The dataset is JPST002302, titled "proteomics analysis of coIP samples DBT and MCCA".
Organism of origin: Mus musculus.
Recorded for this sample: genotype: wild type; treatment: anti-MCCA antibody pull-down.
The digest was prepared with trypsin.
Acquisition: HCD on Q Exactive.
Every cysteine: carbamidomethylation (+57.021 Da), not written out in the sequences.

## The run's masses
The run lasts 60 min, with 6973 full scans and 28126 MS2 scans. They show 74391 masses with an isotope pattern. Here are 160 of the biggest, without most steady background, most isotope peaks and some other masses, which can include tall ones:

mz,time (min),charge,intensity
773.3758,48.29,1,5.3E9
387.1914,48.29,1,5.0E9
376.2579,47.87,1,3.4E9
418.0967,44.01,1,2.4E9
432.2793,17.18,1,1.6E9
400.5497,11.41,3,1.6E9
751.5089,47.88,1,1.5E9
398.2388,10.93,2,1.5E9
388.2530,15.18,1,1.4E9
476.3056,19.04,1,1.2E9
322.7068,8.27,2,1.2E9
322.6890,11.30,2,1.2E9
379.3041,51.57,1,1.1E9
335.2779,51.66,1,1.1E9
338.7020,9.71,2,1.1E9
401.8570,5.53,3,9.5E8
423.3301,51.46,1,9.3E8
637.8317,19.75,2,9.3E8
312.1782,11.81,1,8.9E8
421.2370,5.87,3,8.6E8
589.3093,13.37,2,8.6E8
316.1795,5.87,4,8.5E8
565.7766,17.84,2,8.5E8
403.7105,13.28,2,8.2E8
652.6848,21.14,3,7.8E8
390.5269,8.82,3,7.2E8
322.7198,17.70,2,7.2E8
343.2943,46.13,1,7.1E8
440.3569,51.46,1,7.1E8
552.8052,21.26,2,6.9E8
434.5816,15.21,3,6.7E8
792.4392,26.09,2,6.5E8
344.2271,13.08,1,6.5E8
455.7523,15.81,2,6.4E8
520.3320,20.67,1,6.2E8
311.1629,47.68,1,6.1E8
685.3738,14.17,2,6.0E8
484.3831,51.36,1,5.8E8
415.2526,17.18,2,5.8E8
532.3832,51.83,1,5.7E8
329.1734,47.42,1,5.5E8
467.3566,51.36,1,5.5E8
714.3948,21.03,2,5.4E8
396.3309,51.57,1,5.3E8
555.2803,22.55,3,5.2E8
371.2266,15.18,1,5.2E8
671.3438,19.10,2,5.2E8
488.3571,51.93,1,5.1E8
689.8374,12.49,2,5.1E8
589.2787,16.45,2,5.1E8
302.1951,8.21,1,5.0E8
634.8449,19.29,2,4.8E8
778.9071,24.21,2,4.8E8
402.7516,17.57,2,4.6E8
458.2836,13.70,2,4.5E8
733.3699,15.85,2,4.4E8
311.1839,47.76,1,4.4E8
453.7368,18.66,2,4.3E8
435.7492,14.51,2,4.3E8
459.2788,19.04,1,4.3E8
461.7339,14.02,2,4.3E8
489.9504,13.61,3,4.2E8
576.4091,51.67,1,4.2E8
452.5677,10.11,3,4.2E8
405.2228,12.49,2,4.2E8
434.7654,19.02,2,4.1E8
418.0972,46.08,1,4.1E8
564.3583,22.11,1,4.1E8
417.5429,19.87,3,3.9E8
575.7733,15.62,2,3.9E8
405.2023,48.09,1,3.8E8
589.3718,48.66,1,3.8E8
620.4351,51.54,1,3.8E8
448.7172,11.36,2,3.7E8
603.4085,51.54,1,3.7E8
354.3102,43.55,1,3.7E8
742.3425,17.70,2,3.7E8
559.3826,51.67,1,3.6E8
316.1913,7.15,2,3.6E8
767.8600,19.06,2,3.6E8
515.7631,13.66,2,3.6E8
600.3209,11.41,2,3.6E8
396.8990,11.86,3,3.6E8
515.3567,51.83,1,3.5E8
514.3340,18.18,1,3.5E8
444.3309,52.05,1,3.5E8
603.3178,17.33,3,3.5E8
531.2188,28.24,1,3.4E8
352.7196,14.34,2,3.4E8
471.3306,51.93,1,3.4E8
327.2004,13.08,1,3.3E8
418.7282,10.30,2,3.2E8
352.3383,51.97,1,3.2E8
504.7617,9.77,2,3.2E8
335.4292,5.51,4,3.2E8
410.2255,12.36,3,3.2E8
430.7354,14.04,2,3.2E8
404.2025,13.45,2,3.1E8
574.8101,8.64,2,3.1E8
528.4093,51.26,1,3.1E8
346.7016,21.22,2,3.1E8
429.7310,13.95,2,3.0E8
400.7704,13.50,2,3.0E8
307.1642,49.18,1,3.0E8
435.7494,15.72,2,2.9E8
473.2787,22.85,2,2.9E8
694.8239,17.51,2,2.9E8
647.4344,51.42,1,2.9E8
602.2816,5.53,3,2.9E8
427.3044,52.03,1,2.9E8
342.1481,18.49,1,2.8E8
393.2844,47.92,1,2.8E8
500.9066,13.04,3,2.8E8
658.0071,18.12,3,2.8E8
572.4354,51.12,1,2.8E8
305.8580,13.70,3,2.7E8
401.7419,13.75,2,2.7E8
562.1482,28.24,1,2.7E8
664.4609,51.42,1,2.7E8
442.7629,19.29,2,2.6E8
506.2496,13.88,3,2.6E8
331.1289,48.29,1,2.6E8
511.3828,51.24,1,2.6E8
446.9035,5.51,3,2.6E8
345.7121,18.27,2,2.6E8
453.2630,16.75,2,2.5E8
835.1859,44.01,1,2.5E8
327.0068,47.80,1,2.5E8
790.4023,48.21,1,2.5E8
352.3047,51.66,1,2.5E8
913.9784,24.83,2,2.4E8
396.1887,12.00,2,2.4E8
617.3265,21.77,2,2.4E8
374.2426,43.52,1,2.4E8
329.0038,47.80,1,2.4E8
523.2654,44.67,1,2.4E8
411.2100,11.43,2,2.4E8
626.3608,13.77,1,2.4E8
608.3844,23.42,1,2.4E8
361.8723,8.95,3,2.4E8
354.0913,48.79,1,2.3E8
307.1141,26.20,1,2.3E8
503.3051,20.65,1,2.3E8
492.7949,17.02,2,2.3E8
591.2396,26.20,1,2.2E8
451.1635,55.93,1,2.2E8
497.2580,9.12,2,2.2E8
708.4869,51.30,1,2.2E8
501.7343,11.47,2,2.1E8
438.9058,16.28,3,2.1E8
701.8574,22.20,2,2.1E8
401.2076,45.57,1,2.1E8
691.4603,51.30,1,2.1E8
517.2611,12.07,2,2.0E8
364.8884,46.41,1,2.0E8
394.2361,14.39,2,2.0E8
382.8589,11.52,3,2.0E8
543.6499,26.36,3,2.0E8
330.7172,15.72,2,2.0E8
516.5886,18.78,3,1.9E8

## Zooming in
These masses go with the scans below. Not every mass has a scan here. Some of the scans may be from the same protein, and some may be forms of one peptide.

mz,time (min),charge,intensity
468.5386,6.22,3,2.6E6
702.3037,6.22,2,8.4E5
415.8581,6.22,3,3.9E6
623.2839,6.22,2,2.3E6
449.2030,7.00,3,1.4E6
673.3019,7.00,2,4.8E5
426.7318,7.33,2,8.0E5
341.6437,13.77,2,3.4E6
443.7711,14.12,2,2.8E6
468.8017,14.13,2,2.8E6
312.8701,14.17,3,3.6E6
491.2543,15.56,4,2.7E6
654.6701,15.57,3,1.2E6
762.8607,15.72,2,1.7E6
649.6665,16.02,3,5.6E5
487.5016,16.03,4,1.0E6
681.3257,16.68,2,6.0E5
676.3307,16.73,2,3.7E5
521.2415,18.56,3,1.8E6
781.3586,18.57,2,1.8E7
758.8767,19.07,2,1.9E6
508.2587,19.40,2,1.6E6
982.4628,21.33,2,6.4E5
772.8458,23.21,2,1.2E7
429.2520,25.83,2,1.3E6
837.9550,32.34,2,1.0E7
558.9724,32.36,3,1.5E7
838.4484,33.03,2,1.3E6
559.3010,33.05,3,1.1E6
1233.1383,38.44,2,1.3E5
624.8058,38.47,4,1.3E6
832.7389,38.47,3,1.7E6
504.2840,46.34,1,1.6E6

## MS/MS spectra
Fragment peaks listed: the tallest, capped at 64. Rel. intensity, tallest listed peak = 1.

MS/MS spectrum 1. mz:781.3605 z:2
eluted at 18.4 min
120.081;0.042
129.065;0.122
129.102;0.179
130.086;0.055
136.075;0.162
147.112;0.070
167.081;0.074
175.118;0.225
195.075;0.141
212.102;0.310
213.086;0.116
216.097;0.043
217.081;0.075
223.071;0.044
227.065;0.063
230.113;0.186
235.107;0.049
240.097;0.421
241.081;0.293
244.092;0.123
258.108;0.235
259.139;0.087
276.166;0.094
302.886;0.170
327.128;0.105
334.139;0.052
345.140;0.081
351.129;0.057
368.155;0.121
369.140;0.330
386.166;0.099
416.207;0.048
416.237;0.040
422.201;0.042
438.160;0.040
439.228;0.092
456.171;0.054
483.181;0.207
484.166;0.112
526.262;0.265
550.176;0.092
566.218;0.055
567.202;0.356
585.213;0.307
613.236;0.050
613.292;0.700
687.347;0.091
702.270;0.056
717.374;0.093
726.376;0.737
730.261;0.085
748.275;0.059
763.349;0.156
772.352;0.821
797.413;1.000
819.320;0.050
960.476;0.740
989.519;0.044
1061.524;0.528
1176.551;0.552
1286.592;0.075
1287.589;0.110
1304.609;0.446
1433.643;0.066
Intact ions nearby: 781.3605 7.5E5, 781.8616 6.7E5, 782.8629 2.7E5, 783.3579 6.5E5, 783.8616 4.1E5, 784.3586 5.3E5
Match: QEQDTYALSSYTR
Confidence: 99%
Source protein: Acetyl-CoA acetyltransferase, mitochondrial (Acat1, Q8QZT1)
Assigned peaks:
- 797.413: y7
- 772.352: p-H2O^2
- 960.476: y8
- 726.376: y6
- 613.292: y5
- 1176.551: y10
- 1061.524: y9
- 1304.609: y11
- 240.097: b2-H2O
- 369.140: b3-NH3
- 585.213: b5-NH3
- 241.081: b2-NH3
- 526.262: y4
- 258.108: b2
- 175.118: y1
- 483.181: b4-H2O
- 230.113: a2
- 136.075: imm. Y
- 244.092: internal-QD
- 368.155: b3-H2O
- 484.166: b4-NH3
- 1287.589: y11-NH3
- 327.128: internal-QDT-H2O
- 386.166: b3
- 276.166: y2
- 439.228: y3
- 259.139: y2-NH3
- 345.140: internal-QDT
- 217.081: internal-DT
- 1286.592: y11-H2O
- 1433.643: y12
- 748.275: b6-NH3
- 819.320: b7-NH3
- 235.107: internal-YA
- 216.097: internal-QD-CO
- 422.201: y3-NH3

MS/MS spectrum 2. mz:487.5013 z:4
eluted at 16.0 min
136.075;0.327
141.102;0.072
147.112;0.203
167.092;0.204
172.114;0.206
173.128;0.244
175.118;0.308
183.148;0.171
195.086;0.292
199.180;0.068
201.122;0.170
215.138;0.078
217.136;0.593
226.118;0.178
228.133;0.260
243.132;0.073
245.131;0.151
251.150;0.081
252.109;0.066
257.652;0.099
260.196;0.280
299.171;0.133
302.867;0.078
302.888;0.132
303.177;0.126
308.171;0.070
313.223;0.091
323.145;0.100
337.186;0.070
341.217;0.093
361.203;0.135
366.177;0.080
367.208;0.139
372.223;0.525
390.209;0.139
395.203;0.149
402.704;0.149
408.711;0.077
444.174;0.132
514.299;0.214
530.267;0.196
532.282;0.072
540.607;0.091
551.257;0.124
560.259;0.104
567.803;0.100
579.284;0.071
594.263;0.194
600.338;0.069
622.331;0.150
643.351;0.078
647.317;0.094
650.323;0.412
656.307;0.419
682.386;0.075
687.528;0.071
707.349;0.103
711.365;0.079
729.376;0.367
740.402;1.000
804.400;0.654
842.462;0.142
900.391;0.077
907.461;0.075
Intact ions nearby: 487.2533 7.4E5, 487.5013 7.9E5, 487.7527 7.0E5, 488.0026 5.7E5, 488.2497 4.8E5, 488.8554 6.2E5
Match: VN[Deamidated]IHGGAVSLGHPIGM[Oxidation]SGAR
Confidence: 85%
Source protein: Acetyl-CoA acetyltransferase, mitochondrial (Acat1, Q8QZT1)
Assigned peaks:
- 740.402: y8-CH4SO
- 804.400: y8
- 650.323: b7
- 175.118: y1
- 530.267: y6-CH4SO
- 594.263: y6
- 622.331: a7
- 402.704: y8^2
- 390.209: y4
- 303.177: y3
- 707.349: y7
- 540.607: y17^3
- 643.351: y7-CH4SO
- 579.284: b6

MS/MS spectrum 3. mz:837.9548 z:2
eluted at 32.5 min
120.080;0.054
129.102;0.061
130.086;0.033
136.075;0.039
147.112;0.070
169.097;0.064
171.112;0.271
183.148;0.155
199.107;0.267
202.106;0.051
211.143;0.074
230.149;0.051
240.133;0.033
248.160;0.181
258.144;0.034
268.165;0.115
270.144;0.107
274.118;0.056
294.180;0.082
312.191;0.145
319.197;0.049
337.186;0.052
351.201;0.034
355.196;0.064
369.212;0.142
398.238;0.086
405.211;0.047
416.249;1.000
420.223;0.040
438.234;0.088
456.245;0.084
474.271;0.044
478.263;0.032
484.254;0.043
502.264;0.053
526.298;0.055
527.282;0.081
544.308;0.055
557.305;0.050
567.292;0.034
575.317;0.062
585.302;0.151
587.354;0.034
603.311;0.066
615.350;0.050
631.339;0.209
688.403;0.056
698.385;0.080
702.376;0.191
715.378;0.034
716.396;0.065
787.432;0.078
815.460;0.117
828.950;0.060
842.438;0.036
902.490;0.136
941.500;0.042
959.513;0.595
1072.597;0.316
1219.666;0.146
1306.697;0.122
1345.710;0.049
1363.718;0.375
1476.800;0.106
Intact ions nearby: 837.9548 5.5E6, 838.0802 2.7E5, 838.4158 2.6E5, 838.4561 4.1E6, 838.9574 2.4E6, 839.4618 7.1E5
Match: TPIGSFLGSLASQPATK
Confidence: 99%
Source protein: Acetyl-CoA acetyltransferase, mitochondrial (Acat1, Q8QZT1)
Assigned peaks:
- 416.249: y4
- 959.513: y10
- 1363.718: y14
- 1072.597: y11
- 171.112: a2
- 199.107: b2
- 631.339: y6
- 702.376: y7
- 248.160: y2
- 183.148: internal-PI-CO
- 585.302: b6-H2O
- 1219.666: y12
- 312.191: b3
- 369.212: b4
- 902.490: y9
- 1306.697: y13
- 815.460: y8
- 268.165: internal-PIG
- 270.144: internal-PAT
- 1476.800: y15
- 438.234: b5-H2O
- 398.238: y4-H2O
- 456.245: b5
- 294.180: b3-H2O
- 527.282: y5-NH3
- 698.385: b7-H2O
- 787.432: y16^2
- 211.143: internal-PI
- 147.112: y1
- 603.311: b6
- 716.396: b7
- 169.097: internal-PA
- 355.196: internal-PIGS
- 575.317: a6
- 129.102: y1-H2O
- 828.950: p-H2O^2
- 688.403: a7
- 526.298: y5-H2O
- 544.308: y5
- 120.080: imm. F
- 502.264: internal-PIGSF
- 230.149: y2-H2O
- 615.350: internal-PIGSFL
- 1345.710: y14-H2O
- 319.197: y3
- 405.211: internal-IGSF
- 941.500: y10-H2O
- 842.438: b9-H2O
- 351.201: b4-H2O
- 258.144: internal-IGS
- 240.133: internal-IGS-H2O
- 130.086: y1-NH3

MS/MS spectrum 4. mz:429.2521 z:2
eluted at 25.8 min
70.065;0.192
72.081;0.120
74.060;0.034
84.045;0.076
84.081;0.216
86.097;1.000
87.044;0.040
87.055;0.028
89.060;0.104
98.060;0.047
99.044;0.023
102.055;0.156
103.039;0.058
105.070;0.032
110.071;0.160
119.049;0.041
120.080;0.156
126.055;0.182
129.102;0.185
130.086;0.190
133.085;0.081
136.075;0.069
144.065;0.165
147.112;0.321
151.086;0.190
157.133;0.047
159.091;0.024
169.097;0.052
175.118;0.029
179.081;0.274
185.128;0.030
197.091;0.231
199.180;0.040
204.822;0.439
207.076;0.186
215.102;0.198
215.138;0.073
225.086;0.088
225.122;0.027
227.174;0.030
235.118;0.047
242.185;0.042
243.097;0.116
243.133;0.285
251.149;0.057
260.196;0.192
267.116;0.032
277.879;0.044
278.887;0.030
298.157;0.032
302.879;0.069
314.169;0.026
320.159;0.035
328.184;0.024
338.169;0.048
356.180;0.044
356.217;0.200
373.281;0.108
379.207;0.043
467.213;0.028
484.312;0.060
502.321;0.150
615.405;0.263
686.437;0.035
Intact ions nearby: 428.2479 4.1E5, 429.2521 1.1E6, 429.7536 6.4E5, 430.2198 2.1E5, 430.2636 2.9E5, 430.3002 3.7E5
Match: [Acetyl]-EALELLK
Confidence: 75%
Competing matches: [Acetyl]-EALELIK, probability 10%
The sequence fits with Ile and with Leu.
Source protein: Alpha-enolase (Eno1, P17182) (or a close relative)
Assigned peaks, assuming the first:
- 86.097: imm. L/I
- 147.112: y1
- 615.405: y5
- 84.081: imm. K-NH3
- 356.217: internal-LEL
- 215.102: a2
- 260.196: y2
- 130.086: y1-NH3
- 129.102: y1-H2O
- 144.065: a1
- 102.055: imm. E
- 502.321: y4
- 243.097: b2
- 373.281: y3
- 225.086: b2-H2O
- 84.045: imm. E-H2O
- 484.312: y4-H2O
- 338.169: b3-H2O
- 356.180: b3
- 242.185: y2-H2O
- 686.437: y6
- 467.213: b4-H2O
- 314.169: internal-ALE
- 328.184: a3

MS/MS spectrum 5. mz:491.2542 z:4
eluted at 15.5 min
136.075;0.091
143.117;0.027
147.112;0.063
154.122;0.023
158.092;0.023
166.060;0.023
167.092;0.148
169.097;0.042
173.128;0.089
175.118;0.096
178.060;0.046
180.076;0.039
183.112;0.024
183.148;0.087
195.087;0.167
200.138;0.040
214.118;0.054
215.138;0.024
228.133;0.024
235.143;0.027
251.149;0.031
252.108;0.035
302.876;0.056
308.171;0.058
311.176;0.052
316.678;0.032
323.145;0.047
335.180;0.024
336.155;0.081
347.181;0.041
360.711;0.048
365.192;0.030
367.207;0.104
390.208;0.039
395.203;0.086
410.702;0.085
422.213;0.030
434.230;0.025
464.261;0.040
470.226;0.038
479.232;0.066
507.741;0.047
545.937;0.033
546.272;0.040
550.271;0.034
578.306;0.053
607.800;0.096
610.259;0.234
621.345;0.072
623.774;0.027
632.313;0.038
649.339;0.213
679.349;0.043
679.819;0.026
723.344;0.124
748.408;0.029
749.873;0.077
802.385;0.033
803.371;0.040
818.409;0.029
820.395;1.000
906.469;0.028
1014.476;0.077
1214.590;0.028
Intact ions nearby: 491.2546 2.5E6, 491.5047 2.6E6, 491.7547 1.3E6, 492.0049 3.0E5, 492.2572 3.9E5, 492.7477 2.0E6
Match: VNIHGGAVSLGHPIGM[Dioxidation]SGAR
Confidence: 90%
Source protein: Acetyl-CoA acetyltransferase, mitochondrial (Acat1, Q8QZT1)
Assigned peaks:
- 820.395: y8
- 610.259: y6
- 649.339: b7
- 195.087: internal-HG
- 167.092: internal-HG-CO
- 723.344: y7
- 175.118: y1
- 607.800: y12^2
- 395.203: internal-SLGH
- 410.702: y8^2
- 1014.476: y10
- 749.873: y16^2
- 621.345: a7
- 479.232: y9^2
- 308.171: internal-IHG
- 214.118: b2
- 578.306: b6
- 323.145: internal-HGGA
- 507.741: y10^2
- 200.138: internal-NI-CO
- 546.272: y17^3 13C
- 464.261: b4
- 803.371: y8-NH3
- 390.208: y4
- 632.313: b7-NH3
- 470.226: y9-H2O^2
- 252.108: internal-HGG
- 802.385: y8-H2O
- 545.937: y17^3
- 251.149: internal-IH
- 422.213: internal-NIHG
- 365.192: internal-NIH
- 748.408: b8
- 818.409: y17^2
- 1214.590: y12
- 228.133: internal-NI
- 158.092: y1-NH3

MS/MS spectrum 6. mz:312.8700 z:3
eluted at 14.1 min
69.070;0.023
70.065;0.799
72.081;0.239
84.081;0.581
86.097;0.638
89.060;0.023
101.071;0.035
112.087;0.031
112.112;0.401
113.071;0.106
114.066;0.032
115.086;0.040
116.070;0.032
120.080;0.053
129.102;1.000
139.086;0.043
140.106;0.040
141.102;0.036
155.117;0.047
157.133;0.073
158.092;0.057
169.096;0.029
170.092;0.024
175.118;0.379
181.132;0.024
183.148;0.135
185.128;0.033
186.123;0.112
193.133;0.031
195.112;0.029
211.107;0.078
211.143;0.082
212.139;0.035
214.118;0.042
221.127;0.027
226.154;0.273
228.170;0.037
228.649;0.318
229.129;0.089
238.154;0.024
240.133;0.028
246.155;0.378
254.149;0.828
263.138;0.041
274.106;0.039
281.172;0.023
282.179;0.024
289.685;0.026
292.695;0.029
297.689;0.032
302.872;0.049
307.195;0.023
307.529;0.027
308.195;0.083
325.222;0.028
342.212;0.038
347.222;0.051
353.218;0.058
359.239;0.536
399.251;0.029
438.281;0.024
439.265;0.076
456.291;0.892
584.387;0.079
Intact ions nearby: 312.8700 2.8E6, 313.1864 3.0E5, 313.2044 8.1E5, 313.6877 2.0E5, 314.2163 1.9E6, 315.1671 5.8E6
Match: [Delta:H(2)C(2)]-LNVKPLAR
Confidence: 90%
Source protein: Acetyl-CoA acetyltransferase, mitochondrial (Acat1, Q8QZT1)
Assigned peaks:
- 456.291: y4
- 254.149: b2
- 70.065: imm. P
- 86.097: imm. L/I
- 84.081: imm. K-NH3
- 359.239: y3
- 112.112: a1
- 175.118: y1
- 246.155: y2
- 228.649: y4^2
- 226.154: a2
- 72.081: imm. V
- 183.148: internal-PL-CO
- 186.123: internal-NV-CO
- 229.129: y2-NH3
- 211.143: internal-PL
- 584.387: y5
- 439.265: y4-NH3
- 157.133: internal-LA-CO
- 353.218: b3
- 158.092: y1-NH3
- 214.118: internal-NV
- 140.106: b1
- 342.212: y3-NH3
- 228.170: internal-VK
- 185.128: internal-LA
- 112.087: imm. R-NH3
- 399.251: y7^2
- 292.695: y5^2
- 325.222: a3
- 307.529: p-NH3^3 13C
- 289.685: b5^2
- 438.281: y4-H2O
- 282.179: internal-PLA
- 307.195: p-NH3^3
- 281.172: b5-NH3^2

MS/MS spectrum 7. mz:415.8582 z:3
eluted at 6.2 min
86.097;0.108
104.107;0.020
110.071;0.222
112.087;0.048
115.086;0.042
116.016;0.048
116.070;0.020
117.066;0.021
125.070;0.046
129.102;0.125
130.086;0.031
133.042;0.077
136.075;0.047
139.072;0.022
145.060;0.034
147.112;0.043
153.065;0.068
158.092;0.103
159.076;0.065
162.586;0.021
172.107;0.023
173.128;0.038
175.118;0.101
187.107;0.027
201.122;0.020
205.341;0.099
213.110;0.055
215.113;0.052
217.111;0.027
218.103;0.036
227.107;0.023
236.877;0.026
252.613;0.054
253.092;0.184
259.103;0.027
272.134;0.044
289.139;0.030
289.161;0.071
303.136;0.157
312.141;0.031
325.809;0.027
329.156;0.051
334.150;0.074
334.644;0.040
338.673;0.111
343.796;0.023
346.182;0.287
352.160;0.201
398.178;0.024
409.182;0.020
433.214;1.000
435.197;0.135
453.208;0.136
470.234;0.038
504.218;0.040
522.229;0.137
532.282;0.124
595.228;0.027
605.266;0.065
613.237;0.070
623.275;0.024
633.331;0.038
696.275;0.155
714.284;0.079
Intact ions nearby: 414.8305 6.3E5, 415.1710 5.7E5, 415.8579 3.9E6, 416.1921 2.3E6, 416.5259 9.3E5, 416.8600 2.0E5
Match: HDVTCTVSGGGR
Confidence: 99%
Source protein: Small ribosomal subunit protein uS9m (Mrps9, Q9D7N3)
Assigned peaks:
- 433.214: y5
- 346.182: y4
- 110.071: imm. H
- 352.160: b3
- 253.092: b2
- 696.275: b6-H2O
- 453.208: b4
- 435.197: b4-H2O
- 532.282: y6
- 158.092: y1-NH3
- 175.118: y1
- 714.284: b6
- 133.042: imm. C(cam)
- 334.150: b3-H2O
- 289.161: y3
- 613.237: b5
- 215.113: y2-NH3
- 329.156: y4-NH3
- 112.087: imm. R-NH3
- 272.134: y3-NH3
- 173.128: internal-VT-CO
- 633.331: y7
- 218.103: b4-H2O^2
- 145.060: internal-SG
- 187.107: internal-VS
- 217.111: y5^2
- 259.103: internal-SGGG
- 595.228: b5-H2O
- 398.178: b7-H2O^2
- 227.107: b4^2
- 117.066: internal-SG-CO
- 201.122: internal-VT

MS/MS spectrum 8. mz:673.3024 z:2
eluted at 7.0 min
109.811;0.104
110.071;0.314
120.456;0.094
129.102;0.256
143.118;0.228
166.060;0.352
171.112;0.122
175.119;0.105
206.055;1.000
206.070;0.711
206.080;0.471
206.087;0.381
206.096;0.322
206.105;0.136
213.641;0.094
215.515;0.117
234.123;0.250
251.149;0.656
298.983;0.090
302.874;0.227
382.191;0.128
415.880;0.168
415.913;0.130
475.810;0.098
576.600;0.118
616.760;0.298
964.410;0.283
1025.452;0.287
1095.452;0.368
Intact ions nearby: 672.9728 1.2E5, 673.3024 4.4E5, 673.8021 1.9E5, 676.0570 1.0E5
Match: IHMGNCAENTAK
Confidence: 90%
Source protein: Acetyl-CoA acetyltransferase, mitochondrial (Acat1, Q8QZT1)
Assigned peaks:
- 251.149: b2
- 1095.452: y10
- 110.071: imm. H
- 616.760: y11^2
- 964.410: y9
- 129.102: y1-H2O
- 382.191: b3

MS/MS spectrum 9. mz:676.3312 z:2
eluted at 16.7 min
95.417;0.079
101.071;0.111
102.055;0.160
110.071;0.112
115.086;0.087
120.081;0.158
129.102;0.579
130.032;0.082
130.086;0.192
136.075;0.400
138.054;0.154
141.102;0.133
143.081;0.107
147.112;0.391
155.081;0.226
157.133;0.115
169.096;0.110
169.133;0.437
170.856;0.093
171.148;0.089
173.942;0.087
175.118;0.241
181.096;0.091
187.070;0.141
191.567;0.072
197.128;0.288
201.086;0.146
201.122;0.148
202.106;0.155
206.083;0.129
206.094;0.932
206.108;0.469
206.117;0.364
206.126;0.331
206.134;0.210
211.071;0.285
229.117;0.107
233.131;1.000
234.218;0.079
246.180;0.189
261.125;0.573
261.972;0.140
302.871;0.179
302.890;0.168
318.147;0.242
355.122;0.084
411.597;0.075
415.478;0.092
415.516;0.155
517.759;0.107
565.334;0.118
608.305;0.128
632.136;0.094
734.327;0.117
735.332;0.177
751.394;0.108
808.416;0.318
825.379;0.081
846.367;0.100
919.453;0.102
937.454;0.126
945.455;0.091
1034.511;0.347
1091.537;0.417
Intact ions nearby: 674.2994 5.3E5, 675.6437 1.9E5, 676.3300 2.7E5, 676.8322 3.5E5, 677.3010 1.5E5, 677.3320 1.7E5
Match: M[Oxidation]LGPEGGEGYVVK
Confidence: 99%
Source protein: Heterogeneous nuclear ribonucleoprotein F (Hnrnpf, Q9Z2X1)
Assigned peaks:
- 233.131: a2
- 129.102: y1-H2O
- 261.125: b2
- 1091.537: y11
- 136.075: imm. Y
- 147.112: y1
- 1034.511: y10
- 808.416: y8
- 197.128: b2-CH4SO
- 318.147: b3
- 130.086: y1-NH3
- 246.180: y2
- 102.055: imm. E
- 937.454: y9
- 565.334: y5
- 751.394: y7
- 517.759: y10^2
- 919.453: y9-H2O

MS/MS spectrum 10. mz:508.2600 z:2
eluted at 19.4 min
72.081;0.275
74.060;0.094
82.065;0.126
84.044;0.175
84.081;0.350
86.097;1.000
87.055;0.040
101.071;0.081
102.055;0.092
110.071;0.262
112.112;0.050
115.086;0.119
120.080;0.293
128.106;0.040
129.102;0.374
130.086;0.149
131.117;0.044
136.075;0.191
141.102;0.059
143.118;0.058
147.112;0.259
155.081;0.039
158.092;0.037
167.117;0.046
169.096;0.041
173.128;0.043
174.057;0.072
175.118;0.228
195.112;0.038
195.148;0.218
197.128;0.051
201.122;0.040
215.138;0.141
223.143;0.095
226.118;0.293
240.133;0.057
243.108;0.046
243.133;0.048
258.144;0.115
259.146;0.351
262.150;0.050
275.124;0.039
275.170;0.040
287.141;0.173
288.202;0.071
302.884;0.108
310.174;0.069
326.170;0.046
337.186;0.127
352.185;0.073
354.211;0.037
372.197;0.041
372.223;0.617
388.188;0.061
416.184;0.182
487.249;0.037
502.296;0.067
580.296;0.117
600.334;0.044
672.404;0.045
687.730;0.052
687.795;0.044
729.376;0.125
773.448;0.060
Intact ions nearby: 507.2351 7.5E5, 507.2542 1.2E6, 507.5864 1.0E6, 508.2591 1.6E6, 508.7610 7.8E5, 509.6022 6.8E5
Match: [Delta:H(2)C(2)]-M[Oxidation]LEIDPQK
Confidence: 90%
Source protein: Acetyl-CoA acetyltransferase, mitochondrial (Acat1, Q8QZT1)
Assigned peaks:
- 86.097: imm. L/I
- 372.223: y3
- 129.102: y1-H2O
- 259.146: a2
- 84.081: imm. K-NH3
- 147.112: y1
- 416.184: b3
- 84.044: imm. E-H2O
- 287.141: b2
- 130.086: y1-NH3
- 729.376: y6
- 580.296: b5-CH4SO
- 258.144: y2-NH3
- 223.143: b2-CH4SO
- 102.055: imm. E
- 101.071: imm. Q
- 352.185: b3-CH4SO
- 174.057: b1
- 388.188: a3
- 326.170: internal-IDP
- 600.334: y5
- 275.170: y2
- 354.211: y3-H2O
- 487.249: y4

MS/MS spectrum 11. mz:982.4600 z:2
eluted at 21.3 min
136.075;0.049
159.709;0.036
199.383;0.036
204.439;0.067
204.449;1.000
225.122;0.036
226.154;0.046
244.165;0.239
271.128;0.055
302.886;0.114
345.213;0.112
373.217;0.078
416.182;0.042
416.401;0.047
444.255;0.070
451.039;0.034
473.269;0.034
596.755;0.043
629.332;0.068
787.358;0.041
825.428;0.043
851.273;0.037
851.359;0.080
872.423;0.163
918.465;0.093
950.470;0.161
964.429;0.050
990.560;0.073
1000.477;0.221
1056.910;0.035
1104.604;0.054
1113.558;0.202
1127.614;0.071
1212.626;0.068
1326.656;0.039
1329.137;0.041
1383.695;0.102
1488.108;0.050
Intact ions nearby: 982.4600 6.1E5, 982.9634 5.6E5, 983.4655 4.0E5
Match: [Acetyl]-EVYM[Oxidation]GNVIQGGEGQAPTR
Confidence: 80%
Source protein: Acetyl-CoA acetyltransferase, mitochondrial (Acat1, Q8QZT1), if the peptide is right
Assigned peaks:
- 1000.477: y10
- 1113.558: y11
- 872.423: y9
- 1383.695: y14
- 851.359: b7
- 373.217: y3
- 444.255: y4
- 629.332: y6
- 1212.626: y12
- 271.128: b2
- 964.429: b8
- 136.075: imm. Y
- 416.182: b3-H2O
- 787.358: b7-CH4SO
- 1326.656: y13

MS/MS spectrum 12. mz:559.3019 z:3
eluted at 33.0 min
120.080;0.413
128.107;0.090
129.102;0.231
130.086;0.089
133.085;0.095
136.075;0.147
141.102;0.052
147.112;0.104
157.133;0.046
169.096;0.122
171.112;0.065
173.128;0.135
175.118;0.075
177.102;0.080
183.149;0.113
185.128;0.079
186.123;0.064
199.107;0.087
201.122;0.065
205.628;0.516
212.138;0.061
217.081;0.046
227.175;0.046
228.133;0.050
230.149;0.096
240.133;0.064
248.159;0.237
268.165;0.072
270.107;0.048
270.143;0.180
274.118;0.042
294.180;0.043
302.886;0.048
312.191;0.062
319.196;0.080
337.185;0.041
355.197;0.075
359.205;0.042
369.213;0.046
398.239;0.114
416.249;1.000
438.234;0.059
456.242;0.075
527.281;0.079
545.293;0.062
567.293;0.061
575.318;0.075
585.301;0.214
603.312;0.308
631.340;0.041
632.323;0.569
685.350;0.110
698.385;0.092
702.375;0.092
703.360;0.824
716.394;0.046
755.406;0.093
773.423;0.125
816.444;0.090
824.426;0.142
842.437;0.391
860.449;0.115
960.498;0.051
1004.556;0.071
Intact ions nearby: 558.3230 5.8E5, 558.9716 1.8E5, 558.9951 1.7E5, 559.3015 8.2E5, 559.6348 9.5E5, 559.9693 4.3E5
Relative to scan 3, the neutral mass is about 0.99 Da heavier. Shared peaks include scan 3's b4, b5, b6, b7, y1, y2, y3 and y4. Shifted by that mass: scan 3's y5 to 545.293, y6 to 632.323, y7 to 703.360, y8 to 816.444, y10 to 960.498.
Match: TPIGSFLGSLASQ[Deamidated]PATK
Confidence: 98%
Source protein: Acetyl-CoA acetyltransferase, mitochondrial (Acat1, Q8QZT1)
Assigned peaks:
- 416.249: y4
- 703.360: y7
- 632.323: y6
- 120.080: imm. F
- 842.437: b9-H2O
- 603.312: b6
- 248.159: y2
- 129.102: y1-H2O
- 585.301: b6-H2O
- 270.143: internal-PAT
- 173.128: internal-SL-CO
- 773.423: b8
- 169.096: internal-PA
- 860.449: b9
- 398.239: y4-H2O
- 685.350: y7-H2O
- 147.112: y1
- 230.149: y2-H2O
- 755.406: b8-H2O
- 698.385: b7-H2O
- 816.444: y8
- 130.086: y1-NH3
- 199.107: b2
- 319.196: y3
- 185.128: internal-LA
- 527.281: y5-H2O
- 355.197: internal-PIGS
- 456.242: b5
- 575.318: a6
- 268.165: internal-PIG
- 201.122: internal-SL
- 171.112: a2
- 545.293: y5
- 312.191: b3
- 438.234: b5-H2O
- 141.102: internal-PA-CO
- 960.498: y10
- 716.394: b7
- 217.081: internal-SQ[Deamidated]
- 157.133: internal-LA-CO
- 369.213: b4
- 294.180: b3-H2O

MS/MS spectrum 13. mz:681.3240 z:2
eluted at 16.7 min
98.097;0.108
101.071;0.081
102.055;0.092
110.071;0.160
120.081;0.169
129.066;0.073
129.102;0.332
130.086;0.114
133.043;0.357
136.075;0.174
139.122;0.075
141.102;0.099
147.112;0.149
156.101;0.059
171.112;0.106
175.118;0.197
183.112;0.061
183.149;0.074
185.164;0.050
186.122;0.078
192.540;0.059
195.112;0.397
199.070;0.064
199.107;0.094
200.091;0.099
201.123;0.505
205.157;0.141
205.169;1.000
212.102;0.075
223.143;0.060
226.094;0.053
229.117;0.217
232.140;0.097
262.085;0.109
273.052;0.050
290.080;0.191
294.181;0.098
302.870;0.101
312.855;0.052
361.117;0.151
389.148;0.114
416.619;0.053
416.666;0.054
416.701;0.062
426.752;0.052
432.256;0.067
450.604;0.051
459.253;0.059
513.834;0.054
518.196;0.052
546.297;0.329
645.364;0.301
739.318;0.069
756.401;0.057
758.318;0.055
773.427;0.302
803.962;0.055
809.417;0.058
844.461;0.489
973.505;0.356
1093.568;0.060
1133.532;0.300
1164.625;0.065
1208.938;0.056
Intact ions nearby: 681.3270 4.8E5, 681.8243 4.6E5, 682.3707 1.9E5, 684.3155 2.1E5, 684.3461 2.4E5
Match: DICEAQVNSLGR
Confidence: 99%
Source protein: Complement C3 (C3, Q2UVX4, Bos taurus), a common contaminant
Assigned peaks:
- 201.123: a2
- 844.461: y8
- 133.043: imm. C(cam)
- 973.505: y9
- 546.297: y5
- 773.427: y7
- 645.364: y6
- 1133.532: y10
- 229.117: b2
- 175.118: y1
- 361.117: internal-CEA
- 389.148: b3
- 232.140: y2
- 102.055: imm. E
- 101.071: imm. Q
- 432.256: y4
- 756.401: y7-NH3

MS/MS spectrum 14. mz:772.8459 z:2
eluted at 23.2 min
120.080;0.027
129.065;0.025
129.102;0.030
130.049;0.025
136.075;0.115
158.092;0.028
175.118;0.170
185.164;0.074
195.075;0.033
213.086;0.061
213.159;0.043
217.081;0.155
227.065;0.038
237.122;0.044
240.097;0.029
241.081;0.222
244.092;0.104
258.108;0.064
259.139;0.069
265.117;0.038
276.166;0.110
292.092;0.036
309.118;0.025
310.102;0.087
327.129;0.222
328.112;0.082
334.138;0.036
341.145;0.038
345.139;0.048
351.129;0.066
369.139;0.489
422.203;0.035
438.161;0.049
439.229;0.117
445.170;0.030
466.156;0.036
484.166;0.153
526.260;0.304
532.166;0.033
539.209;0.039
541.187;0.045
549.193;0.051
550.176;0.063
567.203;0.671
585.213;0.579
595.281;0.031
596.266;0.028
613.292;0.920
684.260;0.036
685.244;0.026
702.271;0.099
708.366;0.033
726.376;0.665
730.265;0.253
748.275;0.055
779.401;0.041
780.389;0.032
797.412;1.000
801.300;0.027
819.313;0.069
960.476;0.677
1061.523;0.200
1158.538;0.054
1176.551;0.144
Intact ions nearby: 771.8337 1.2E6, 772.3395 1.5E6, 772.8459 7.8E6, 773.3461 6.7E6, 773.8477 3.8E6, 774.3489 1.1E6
Compared with scan 1, the neutral mass is about 17.03 Da lighter. The peaks in common include scan 1's y3, y4, y5, y6, y7, y8, y9 and y10. Moved by the same mass: that scan's b2 to 241.081, b3 to 369.139.
Match: [Gln->pyro-Glu]-QEQDTYALSSYTR
Confidence: 99%
Source protein: Acetyl-CoA acetyltransferase, mitochondrial (Acat1, Q8QZT1)
Assigned peaks:
- 797.412: y7
- 613.292: y5
- 960.476: y8
- 567.203: b5-H2O
- 726.376: y6
- 585.213: b5
- 369.139: b3
- 526.260: y4
- 730.265: b6-H2O
- 241.081: b2
- 327.129: internal-QDT-H2O
- 1061.523: y9
- 175.118: y1
- 217.081: internal-DT
- 484.166: b4
- 1176.551: y10
- 439.229: y3
- 136.075: imm. Y
- 276.166: y2
- 244.092: internal-QD
- 259.139: y2-NH3
- 819.313: b7
- 351.129: b3-H2O
- 258.108: internal-EQ
- 213.086: a2
- 748.275: b6
- 1158.538: y10-H2O
- 345.139: internal-QDT
- 237.122: internal-TY-CO
- 779.401: y7-H2O
- 341.145: a3
- 265.117: internal-TY
- 466.156: b4-H2O
- 422.203: y3-NH3
- 708.366: y6-H2O
- 780.389: y7-NH3
- 595.281: y5-H2O
- 240.097: internal-EQ-H2O
- 158.092: y1-NH3
- 596.266: y5-NH3
- 801.300: b7-H2O

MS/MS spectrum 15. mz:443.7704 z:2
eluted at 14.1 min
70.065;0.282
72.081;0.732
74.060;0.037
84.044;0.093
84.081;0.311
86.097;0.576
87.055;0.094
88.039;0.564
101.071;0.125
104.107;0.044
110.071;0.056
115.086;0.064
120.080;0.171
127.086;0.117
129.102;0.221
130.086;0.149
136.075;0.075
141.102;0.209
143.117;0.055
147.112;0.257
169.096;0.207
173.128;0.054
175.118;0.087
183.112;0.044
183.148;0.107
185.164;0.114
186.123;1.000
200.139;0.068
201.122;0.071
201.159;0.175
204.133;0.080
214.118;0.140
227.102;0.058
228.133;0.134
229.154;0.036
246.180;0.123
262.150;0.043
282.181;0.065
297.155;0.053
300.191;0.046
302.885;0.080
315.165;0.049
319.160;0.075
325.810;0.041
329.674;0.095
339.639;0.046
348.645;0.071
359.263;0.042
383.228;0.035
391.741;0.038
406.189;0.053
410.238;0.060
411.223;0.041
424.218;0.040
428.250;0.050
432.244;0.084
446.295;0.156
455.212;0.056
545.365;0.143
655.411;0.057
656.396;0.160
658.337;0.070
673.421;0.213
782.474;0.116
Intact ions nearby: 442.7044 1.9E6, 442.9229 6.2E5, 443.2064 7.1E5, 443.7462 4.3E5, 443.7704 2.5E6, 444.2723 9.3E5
Match: NVQVSLVK
Confidence: 99%
Source protein: Complement C1q and tumor necrosis factor-related protein 9 (C1qtnf9, Q4ZJN1)
Assigned peaks:
- 186.123: a2
- 72.081: imm. V
- 86.097: imm. L/I
- 84.081: imm. K-NH3
- 147.112: y1
- 129.102: y1-H2O
- 673.421: y6
- 656.396: y6-NH3
- 446.295: y4
- 130.086: y1-NH3
- 545.365: y5
- 214.118: b2
- 228.133: internal-VQ
- 101.071: imm. Q
- 246.180: y2
- 87.055: a1
- 84.044: imm. Q-NH3
- 201.122: internal-SL
- 200.139: internal-VQ-CO
- 282.181: internal-VSL-H2O
- 655.411: y6-H2O
- 173.128: internal-SL-CO
- 297.155: internal-QVS-H2O
- 428.250: internal-QVSL
- 315.165: internal-QVS
- 300.191: internal-VSL
- 183.112: internal-SL-H2O
- 359.263: y3
- 424.218: b4-NH3
- 229.154: y2-NH3

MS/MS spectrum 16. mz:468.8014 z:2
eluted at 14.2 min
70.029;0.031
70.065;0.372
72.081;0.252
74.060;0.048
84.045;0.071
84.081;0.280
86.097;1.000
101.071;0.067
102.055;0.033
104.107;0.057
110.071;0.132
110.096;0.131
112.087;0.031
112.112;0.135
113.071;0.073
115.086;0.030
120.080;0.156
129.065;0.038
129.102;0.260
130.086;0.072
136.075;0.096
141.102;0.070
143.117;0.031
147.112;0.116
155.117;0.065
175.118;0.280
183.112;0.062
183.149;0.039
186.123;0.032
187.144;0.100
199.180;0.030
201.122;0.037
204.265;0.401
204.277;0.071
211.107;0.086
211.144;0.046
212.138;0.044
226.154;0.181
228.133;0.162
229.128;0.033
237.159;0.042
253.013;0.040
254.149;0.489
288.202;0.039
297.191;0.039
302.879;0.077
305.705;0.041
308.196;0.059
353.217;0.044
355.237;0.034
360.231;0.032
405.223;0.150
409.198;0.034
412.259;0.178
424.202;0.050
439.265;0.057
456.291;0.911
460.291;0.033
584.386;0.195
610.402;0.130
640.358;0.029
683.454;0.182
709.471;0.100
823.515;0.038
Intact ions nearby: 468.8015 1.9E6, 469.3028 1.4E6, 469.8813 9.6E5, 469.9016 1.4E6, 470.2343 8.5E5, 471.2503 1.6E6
Same neutral mass and time as scan 6, whose b2, b3, y4 and y5 recur. So this is probably the same peptide, though this scan can't settle it alone.
Match: no confident match

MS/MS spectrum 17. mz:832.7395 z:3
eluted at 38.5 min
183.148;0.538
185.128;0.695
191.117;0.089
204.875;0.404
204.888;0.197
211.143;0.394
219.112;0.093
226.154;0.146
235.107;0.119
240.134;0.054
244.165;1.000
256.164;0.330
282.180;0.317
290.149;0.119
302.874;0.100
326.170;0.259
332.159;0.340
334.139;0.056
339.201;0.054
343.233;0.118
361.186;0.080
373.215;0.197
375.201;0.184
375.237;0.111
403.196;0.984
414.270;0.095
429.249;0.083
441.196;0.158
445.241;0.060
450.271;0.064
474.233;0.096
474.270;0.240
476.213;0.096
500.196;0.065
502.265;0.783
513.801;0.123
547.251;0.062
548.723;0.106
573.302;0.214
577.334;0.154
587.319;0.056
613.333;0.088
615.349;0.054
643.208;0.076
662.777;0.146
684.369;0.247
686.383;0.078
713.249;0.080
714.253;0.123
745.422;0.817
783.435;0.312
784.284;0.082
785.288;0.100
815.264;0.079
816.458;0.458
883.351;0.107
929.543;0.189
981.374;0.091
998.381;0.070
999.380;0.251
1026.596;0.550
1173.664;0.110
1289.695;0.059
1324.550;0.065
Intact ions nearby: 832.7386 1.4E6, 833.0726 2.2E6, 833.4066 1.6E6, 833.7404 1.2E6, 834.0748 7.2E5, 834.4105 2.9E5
Match: IAAFADAAVDPIDFPLAPAYAVPK with an iron(III) ion in place of three protons (+52.911 Da) (unlocalised)
Confidence: 90%
Source protein: Acetyl-CoA acetyltransferase, mitochondrial (Acat1, Q8QZT1)
Assigned peaks:
- 244.165: y2
- 403.196: internal-APAY
- 745.422: y7
- 502.265: internal-PAYAV
- 185.128: b2
- 1026.596: y10
- 816.458: y8
- 332.159: internal-PAY
- 256.164: b3
- 282.180: internal-PLA
- 326.170: internal-DPI
- 474.270: b5
- 373.215: y7^2
- 929.543: y9
- 441.196: internal-DPID
- 577.334: y5
- 226.154: y2-H2O
- 513.801: y10^2
- 290.149: internal-AAF
- 343.233: y3
- 1173.664: y11
- 883.351: b9
- 414.270: y4
- 613.333: internal-PLAPAY
- 429.249: internal-FPLA
- 784.284: b8
- 713.249: b7
- 361.186: internal-AAFA
- 998.381: b10
- 450.271: internal-PLAPA
- 240.134: internal-APA

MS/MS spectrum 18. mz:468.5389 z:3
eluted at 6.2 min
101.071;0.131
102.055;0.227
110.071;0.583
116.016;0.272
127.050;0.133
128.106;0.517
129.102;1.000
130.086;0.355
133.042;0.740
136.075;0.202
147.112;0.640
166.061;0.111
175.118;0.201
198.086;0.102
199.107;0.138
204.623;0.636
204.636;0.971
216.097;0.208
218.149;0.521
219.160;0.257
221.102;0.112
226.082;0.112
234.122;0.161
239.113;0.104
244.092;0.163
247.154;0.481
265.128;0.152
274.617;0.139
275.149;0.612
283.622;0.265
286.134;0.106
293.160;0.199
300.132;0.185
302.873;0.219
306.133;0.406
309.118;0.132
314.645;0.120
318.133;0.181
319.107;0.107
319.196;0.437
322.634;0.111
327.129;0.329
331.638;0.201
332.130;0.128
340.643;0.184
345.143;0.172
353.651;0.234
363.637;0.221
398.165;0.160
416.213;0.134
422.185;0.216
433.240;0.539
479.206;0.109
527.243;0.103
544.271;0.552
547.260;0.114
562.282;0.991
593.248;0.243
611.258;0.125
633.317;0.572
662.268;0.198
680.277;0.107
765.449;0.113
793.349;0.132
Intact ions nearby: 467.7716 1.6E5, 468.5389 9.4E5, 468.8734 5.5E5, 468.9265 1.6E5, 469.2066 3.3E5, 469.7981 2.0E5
Match: [Acetyl]-IHM[Oxidation]GNCAENTAK
Confidence: 90%
Source protein: Acetyl-CoA acetyltransferase, mitochondrial (Acat1, Q8QZT1)
Assigned peaks:
- 129.102: y1-H2O
- 562.282: y5
- 133.042: imm. C(cam)
- 147.112: y1
- 275.149: b2-H2O
- 110.071: imm. H
- 633.317: y6
- 544.271: y5-H2O
- 433.240: y4
- 218.149: y2
- 128.106: a1
- 319.196: y3
- 306.133: b5^2
- 130.086: y1-NH3
- 593.248: b5-H2O
- 102.055: imm. E
- 422.185: b3-H2O
- 216.097: internal-NT
- 293.160: b2
- 244.092: internal-EN
- 416.213: y4-NH3
- 793.349: y7
- 611.258: b5
- 547.260: b5-CH4SO
- 226.082: internal-EN-H2O
- 479.206: b4-H2O
- 319.107: internal-M[Oxidation]GN
- 198.086: internal-NT-H2O

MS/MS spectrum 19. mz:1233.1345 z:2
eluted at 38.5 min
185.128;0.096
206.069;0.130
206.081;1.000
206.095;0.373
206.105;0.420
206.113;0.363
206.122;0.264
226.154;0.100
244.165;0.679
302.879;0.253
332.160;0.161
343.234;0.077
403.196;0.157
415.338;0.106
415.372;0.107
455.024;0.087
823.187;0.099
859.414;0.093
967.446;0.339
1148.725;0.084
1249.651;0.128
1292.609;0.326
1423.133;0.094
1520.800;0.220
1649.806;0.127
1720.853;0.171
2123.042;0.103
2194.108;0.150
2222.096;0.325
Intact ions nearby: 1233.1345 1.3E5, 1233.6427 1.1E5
Match: IAAFADAAVDPIDFPLAPAYAVPK and a sodium ion in place of a proton (+21.982 Da), position not fixed by the fragments
Confidence: 40%
Source protein: Acetyl-CoA acetyltransferase, mitochondrial (Acat1, Q8QZT1), if the peptide is right
Assigned peaks:
- 244.165: y2
- 967.446: b10
- 1292.609: b13
- 2222.096: b22
- 1720.853: b17
- 332.160: internal-PAY
- 403.196: internal-APAY
- 2194.108: a22
- 1649.806: b16
- 2123.042: b21
- 226.154: y2-H2O
- 185.128: b2
- 343.234: y3

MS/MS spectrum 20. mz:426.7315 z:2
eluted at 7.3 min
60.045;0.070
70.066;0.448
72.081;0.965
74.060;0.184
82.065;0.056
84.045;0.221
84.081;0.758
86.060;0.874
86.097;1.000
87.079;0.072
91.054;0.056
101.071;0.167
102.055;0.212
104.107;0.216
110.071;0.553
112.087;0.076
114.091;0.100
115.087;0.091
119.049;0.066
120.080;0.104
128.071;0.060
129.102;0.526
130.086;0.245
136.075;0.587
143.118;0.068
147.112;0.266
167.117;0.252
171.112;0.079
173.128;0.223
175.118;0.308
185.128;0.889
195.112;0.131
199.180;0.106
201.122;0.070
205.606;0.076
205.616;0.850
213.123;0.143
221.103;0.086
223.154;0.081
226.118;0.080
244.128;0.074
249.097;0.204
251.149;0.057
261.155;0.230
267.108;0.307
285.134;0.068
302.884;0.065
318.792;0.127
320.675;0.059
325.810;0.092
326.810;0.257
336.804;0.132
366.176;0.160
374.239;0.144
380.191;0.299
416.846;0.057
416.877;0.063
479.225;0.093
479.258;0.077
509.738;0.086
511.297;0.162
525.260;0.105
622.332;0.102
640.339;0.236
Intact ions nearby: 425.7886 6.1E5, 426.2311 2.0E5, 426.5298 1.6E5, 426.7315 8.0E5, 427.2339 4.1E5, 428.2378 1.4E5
Match: [Acetyl]-AVEHINK
Confidence: 80%
Source protein: Alpha-enolase (Eno1, P17182) (or a close relative), if the peptide is right
Assigned peaks:
- 86.097: imm. L/I
- 72.081: imm. V
- 185.128: a2
- 86.060: a1
- 84.081: imm. K-NH3
- 110.071: imm. H
- 129.102: y1-H2O
- 267.108: internal-EH
- 380.191: internal-EHI
- 147.112: y1
- 130.086: y1-NH3
- 640.339: y5
- 261.155: y2
- 84.045: imm. E-H2O
- 102.055: imm. E
- 249.097: internal-EH-H2O
- 511.297: y4
- 366.176: internal-VEH
- 374.239: y3
- 213.123: b2
- 195.112: b2-H2O
- 622.332: y5-H2O
- 479.225: b4
- 223.154: internal-HI-CO
- 479.258: internal-VEHI
- 244.128: y2-NH3
- 320.675: y5^2
- 251.149: internal-HI

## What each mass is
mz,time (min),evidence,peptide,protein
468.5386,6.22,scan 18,[Acetyl]-IHM[Oxidation]GNCAENTAK,Acat1
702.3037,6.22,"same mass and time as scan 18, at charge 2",[Acetyl]-IHM[Oxidation]GNCAENTAK,Acat1
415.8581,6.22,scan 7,HDVTCTVSGGGR,Mrps9
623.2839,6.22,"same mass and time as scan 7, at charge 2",HDVTCTVSGGGR,Mrps9
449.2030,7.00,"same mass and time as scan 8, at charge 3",IHMGNCAENTAK,Acat1
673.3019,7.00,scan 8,IHMGNCAENTAK,Acat1
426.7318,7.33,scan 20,[Acetyl]-AVEHINK (uncertain),"Eno1 (or a close relative), if the peptide is right"
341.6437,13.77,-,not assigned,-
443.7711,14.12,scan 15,NVQVSLVK,C1qtnf9
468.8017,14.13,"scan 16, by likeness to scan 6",[Delta:H(2)C(2)]-LNVKPLAR,Acat1
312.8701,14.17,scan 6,[Delta:H(2)C(2)]-LNVKPLAR,Acat1
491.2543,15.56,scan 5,VNIHGGAVSLGHPIGM[Dioxidation]SGAR,Acat1
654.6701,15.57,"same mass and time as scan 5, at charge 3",VNIHGGAVSLGHPIGM[Dioxidation]SGAR,Acat1
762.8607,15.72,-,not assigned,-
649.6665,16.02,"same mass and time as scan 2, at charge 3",VN[Deamidated]IHGGAVSLGHPIGM[Oxidation]SGAR,Acat1
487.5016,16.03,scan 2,VN[Deamidated]IHGGAVSLGHPIGM[Oxidation]SGAR,Acat1
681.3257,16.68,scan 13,DICEAQVNSLGR,"C3 of Bos taurus, a contaminant"
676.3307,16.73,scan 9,M[Oxidation]LGPEGGEGYVVK,Hnrnpf
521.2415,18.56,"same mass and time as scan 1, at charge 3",QEQDTYALSSYTR,Acat1
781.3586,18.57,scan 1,QEQDTYALSSYTR,Acat1
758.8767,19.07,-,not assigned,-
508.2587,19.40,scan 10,[Delta:H(2)C(2)]-M[Oxidation]LEIDPQK,Acat1
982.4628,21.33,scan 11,[Acetyl]-EVYM[Oxidation]GNVIQGGEGQAPTR (uncertain),"Acat1, if the peptide is right"
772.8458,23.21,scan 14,[Gln->pyro-Glu]-QEQDTYALSSYTR,Acat1
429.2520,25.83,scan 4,[Acetyl]-EALELLK (I or L uncertain),Eno1 (or a close relative)
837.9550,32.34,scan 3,TPIGSFLGSLASQPATK,Acat1
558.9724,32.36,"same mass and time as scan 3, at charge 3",TPIGSFLGSLASQPATK,Acat1
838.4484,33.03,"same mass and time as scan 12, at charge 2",TPIGSFLGSLASQ[Deamidated]PATK,Acat1
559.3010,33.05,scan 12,TPIGSFLGSLASQ[Deamidated]PATK,Acat1
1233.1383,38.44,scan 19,IAAFADAAVDPIDFPLAPAYAVPK with a sodium ion in place of a proton (+21.982 Da); the site is not settled (only a guess),"Acat1, if the peptide is right"
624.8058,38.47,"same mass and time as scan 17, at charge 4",IAAFADAAVDPIDFPLAPAYAVPK with an iron(III) ion in place of three protons (+52.911 Da); the site is not settled,Acat1
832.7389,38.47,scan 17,IAAFADAAVDPIDFPLAPAYAVPK with an iron(III) ion in place of three protons (+52.911 Da) (unlocalised),Acat1
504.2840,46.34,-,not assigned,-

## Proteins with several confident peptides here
- Scans 1, 2, 3, 5, 6, 8, 10, 12, 14, 17 and 18: 7 peptides of Acetyl-CoA acetyltransferase, mitochondrial (Acat1, Q8QZT1). These scans cover residues 47-63, 188-199, 206-218, 301-332 and 363-390 of its 424 residues. Scans 11 and 19 may belong here too.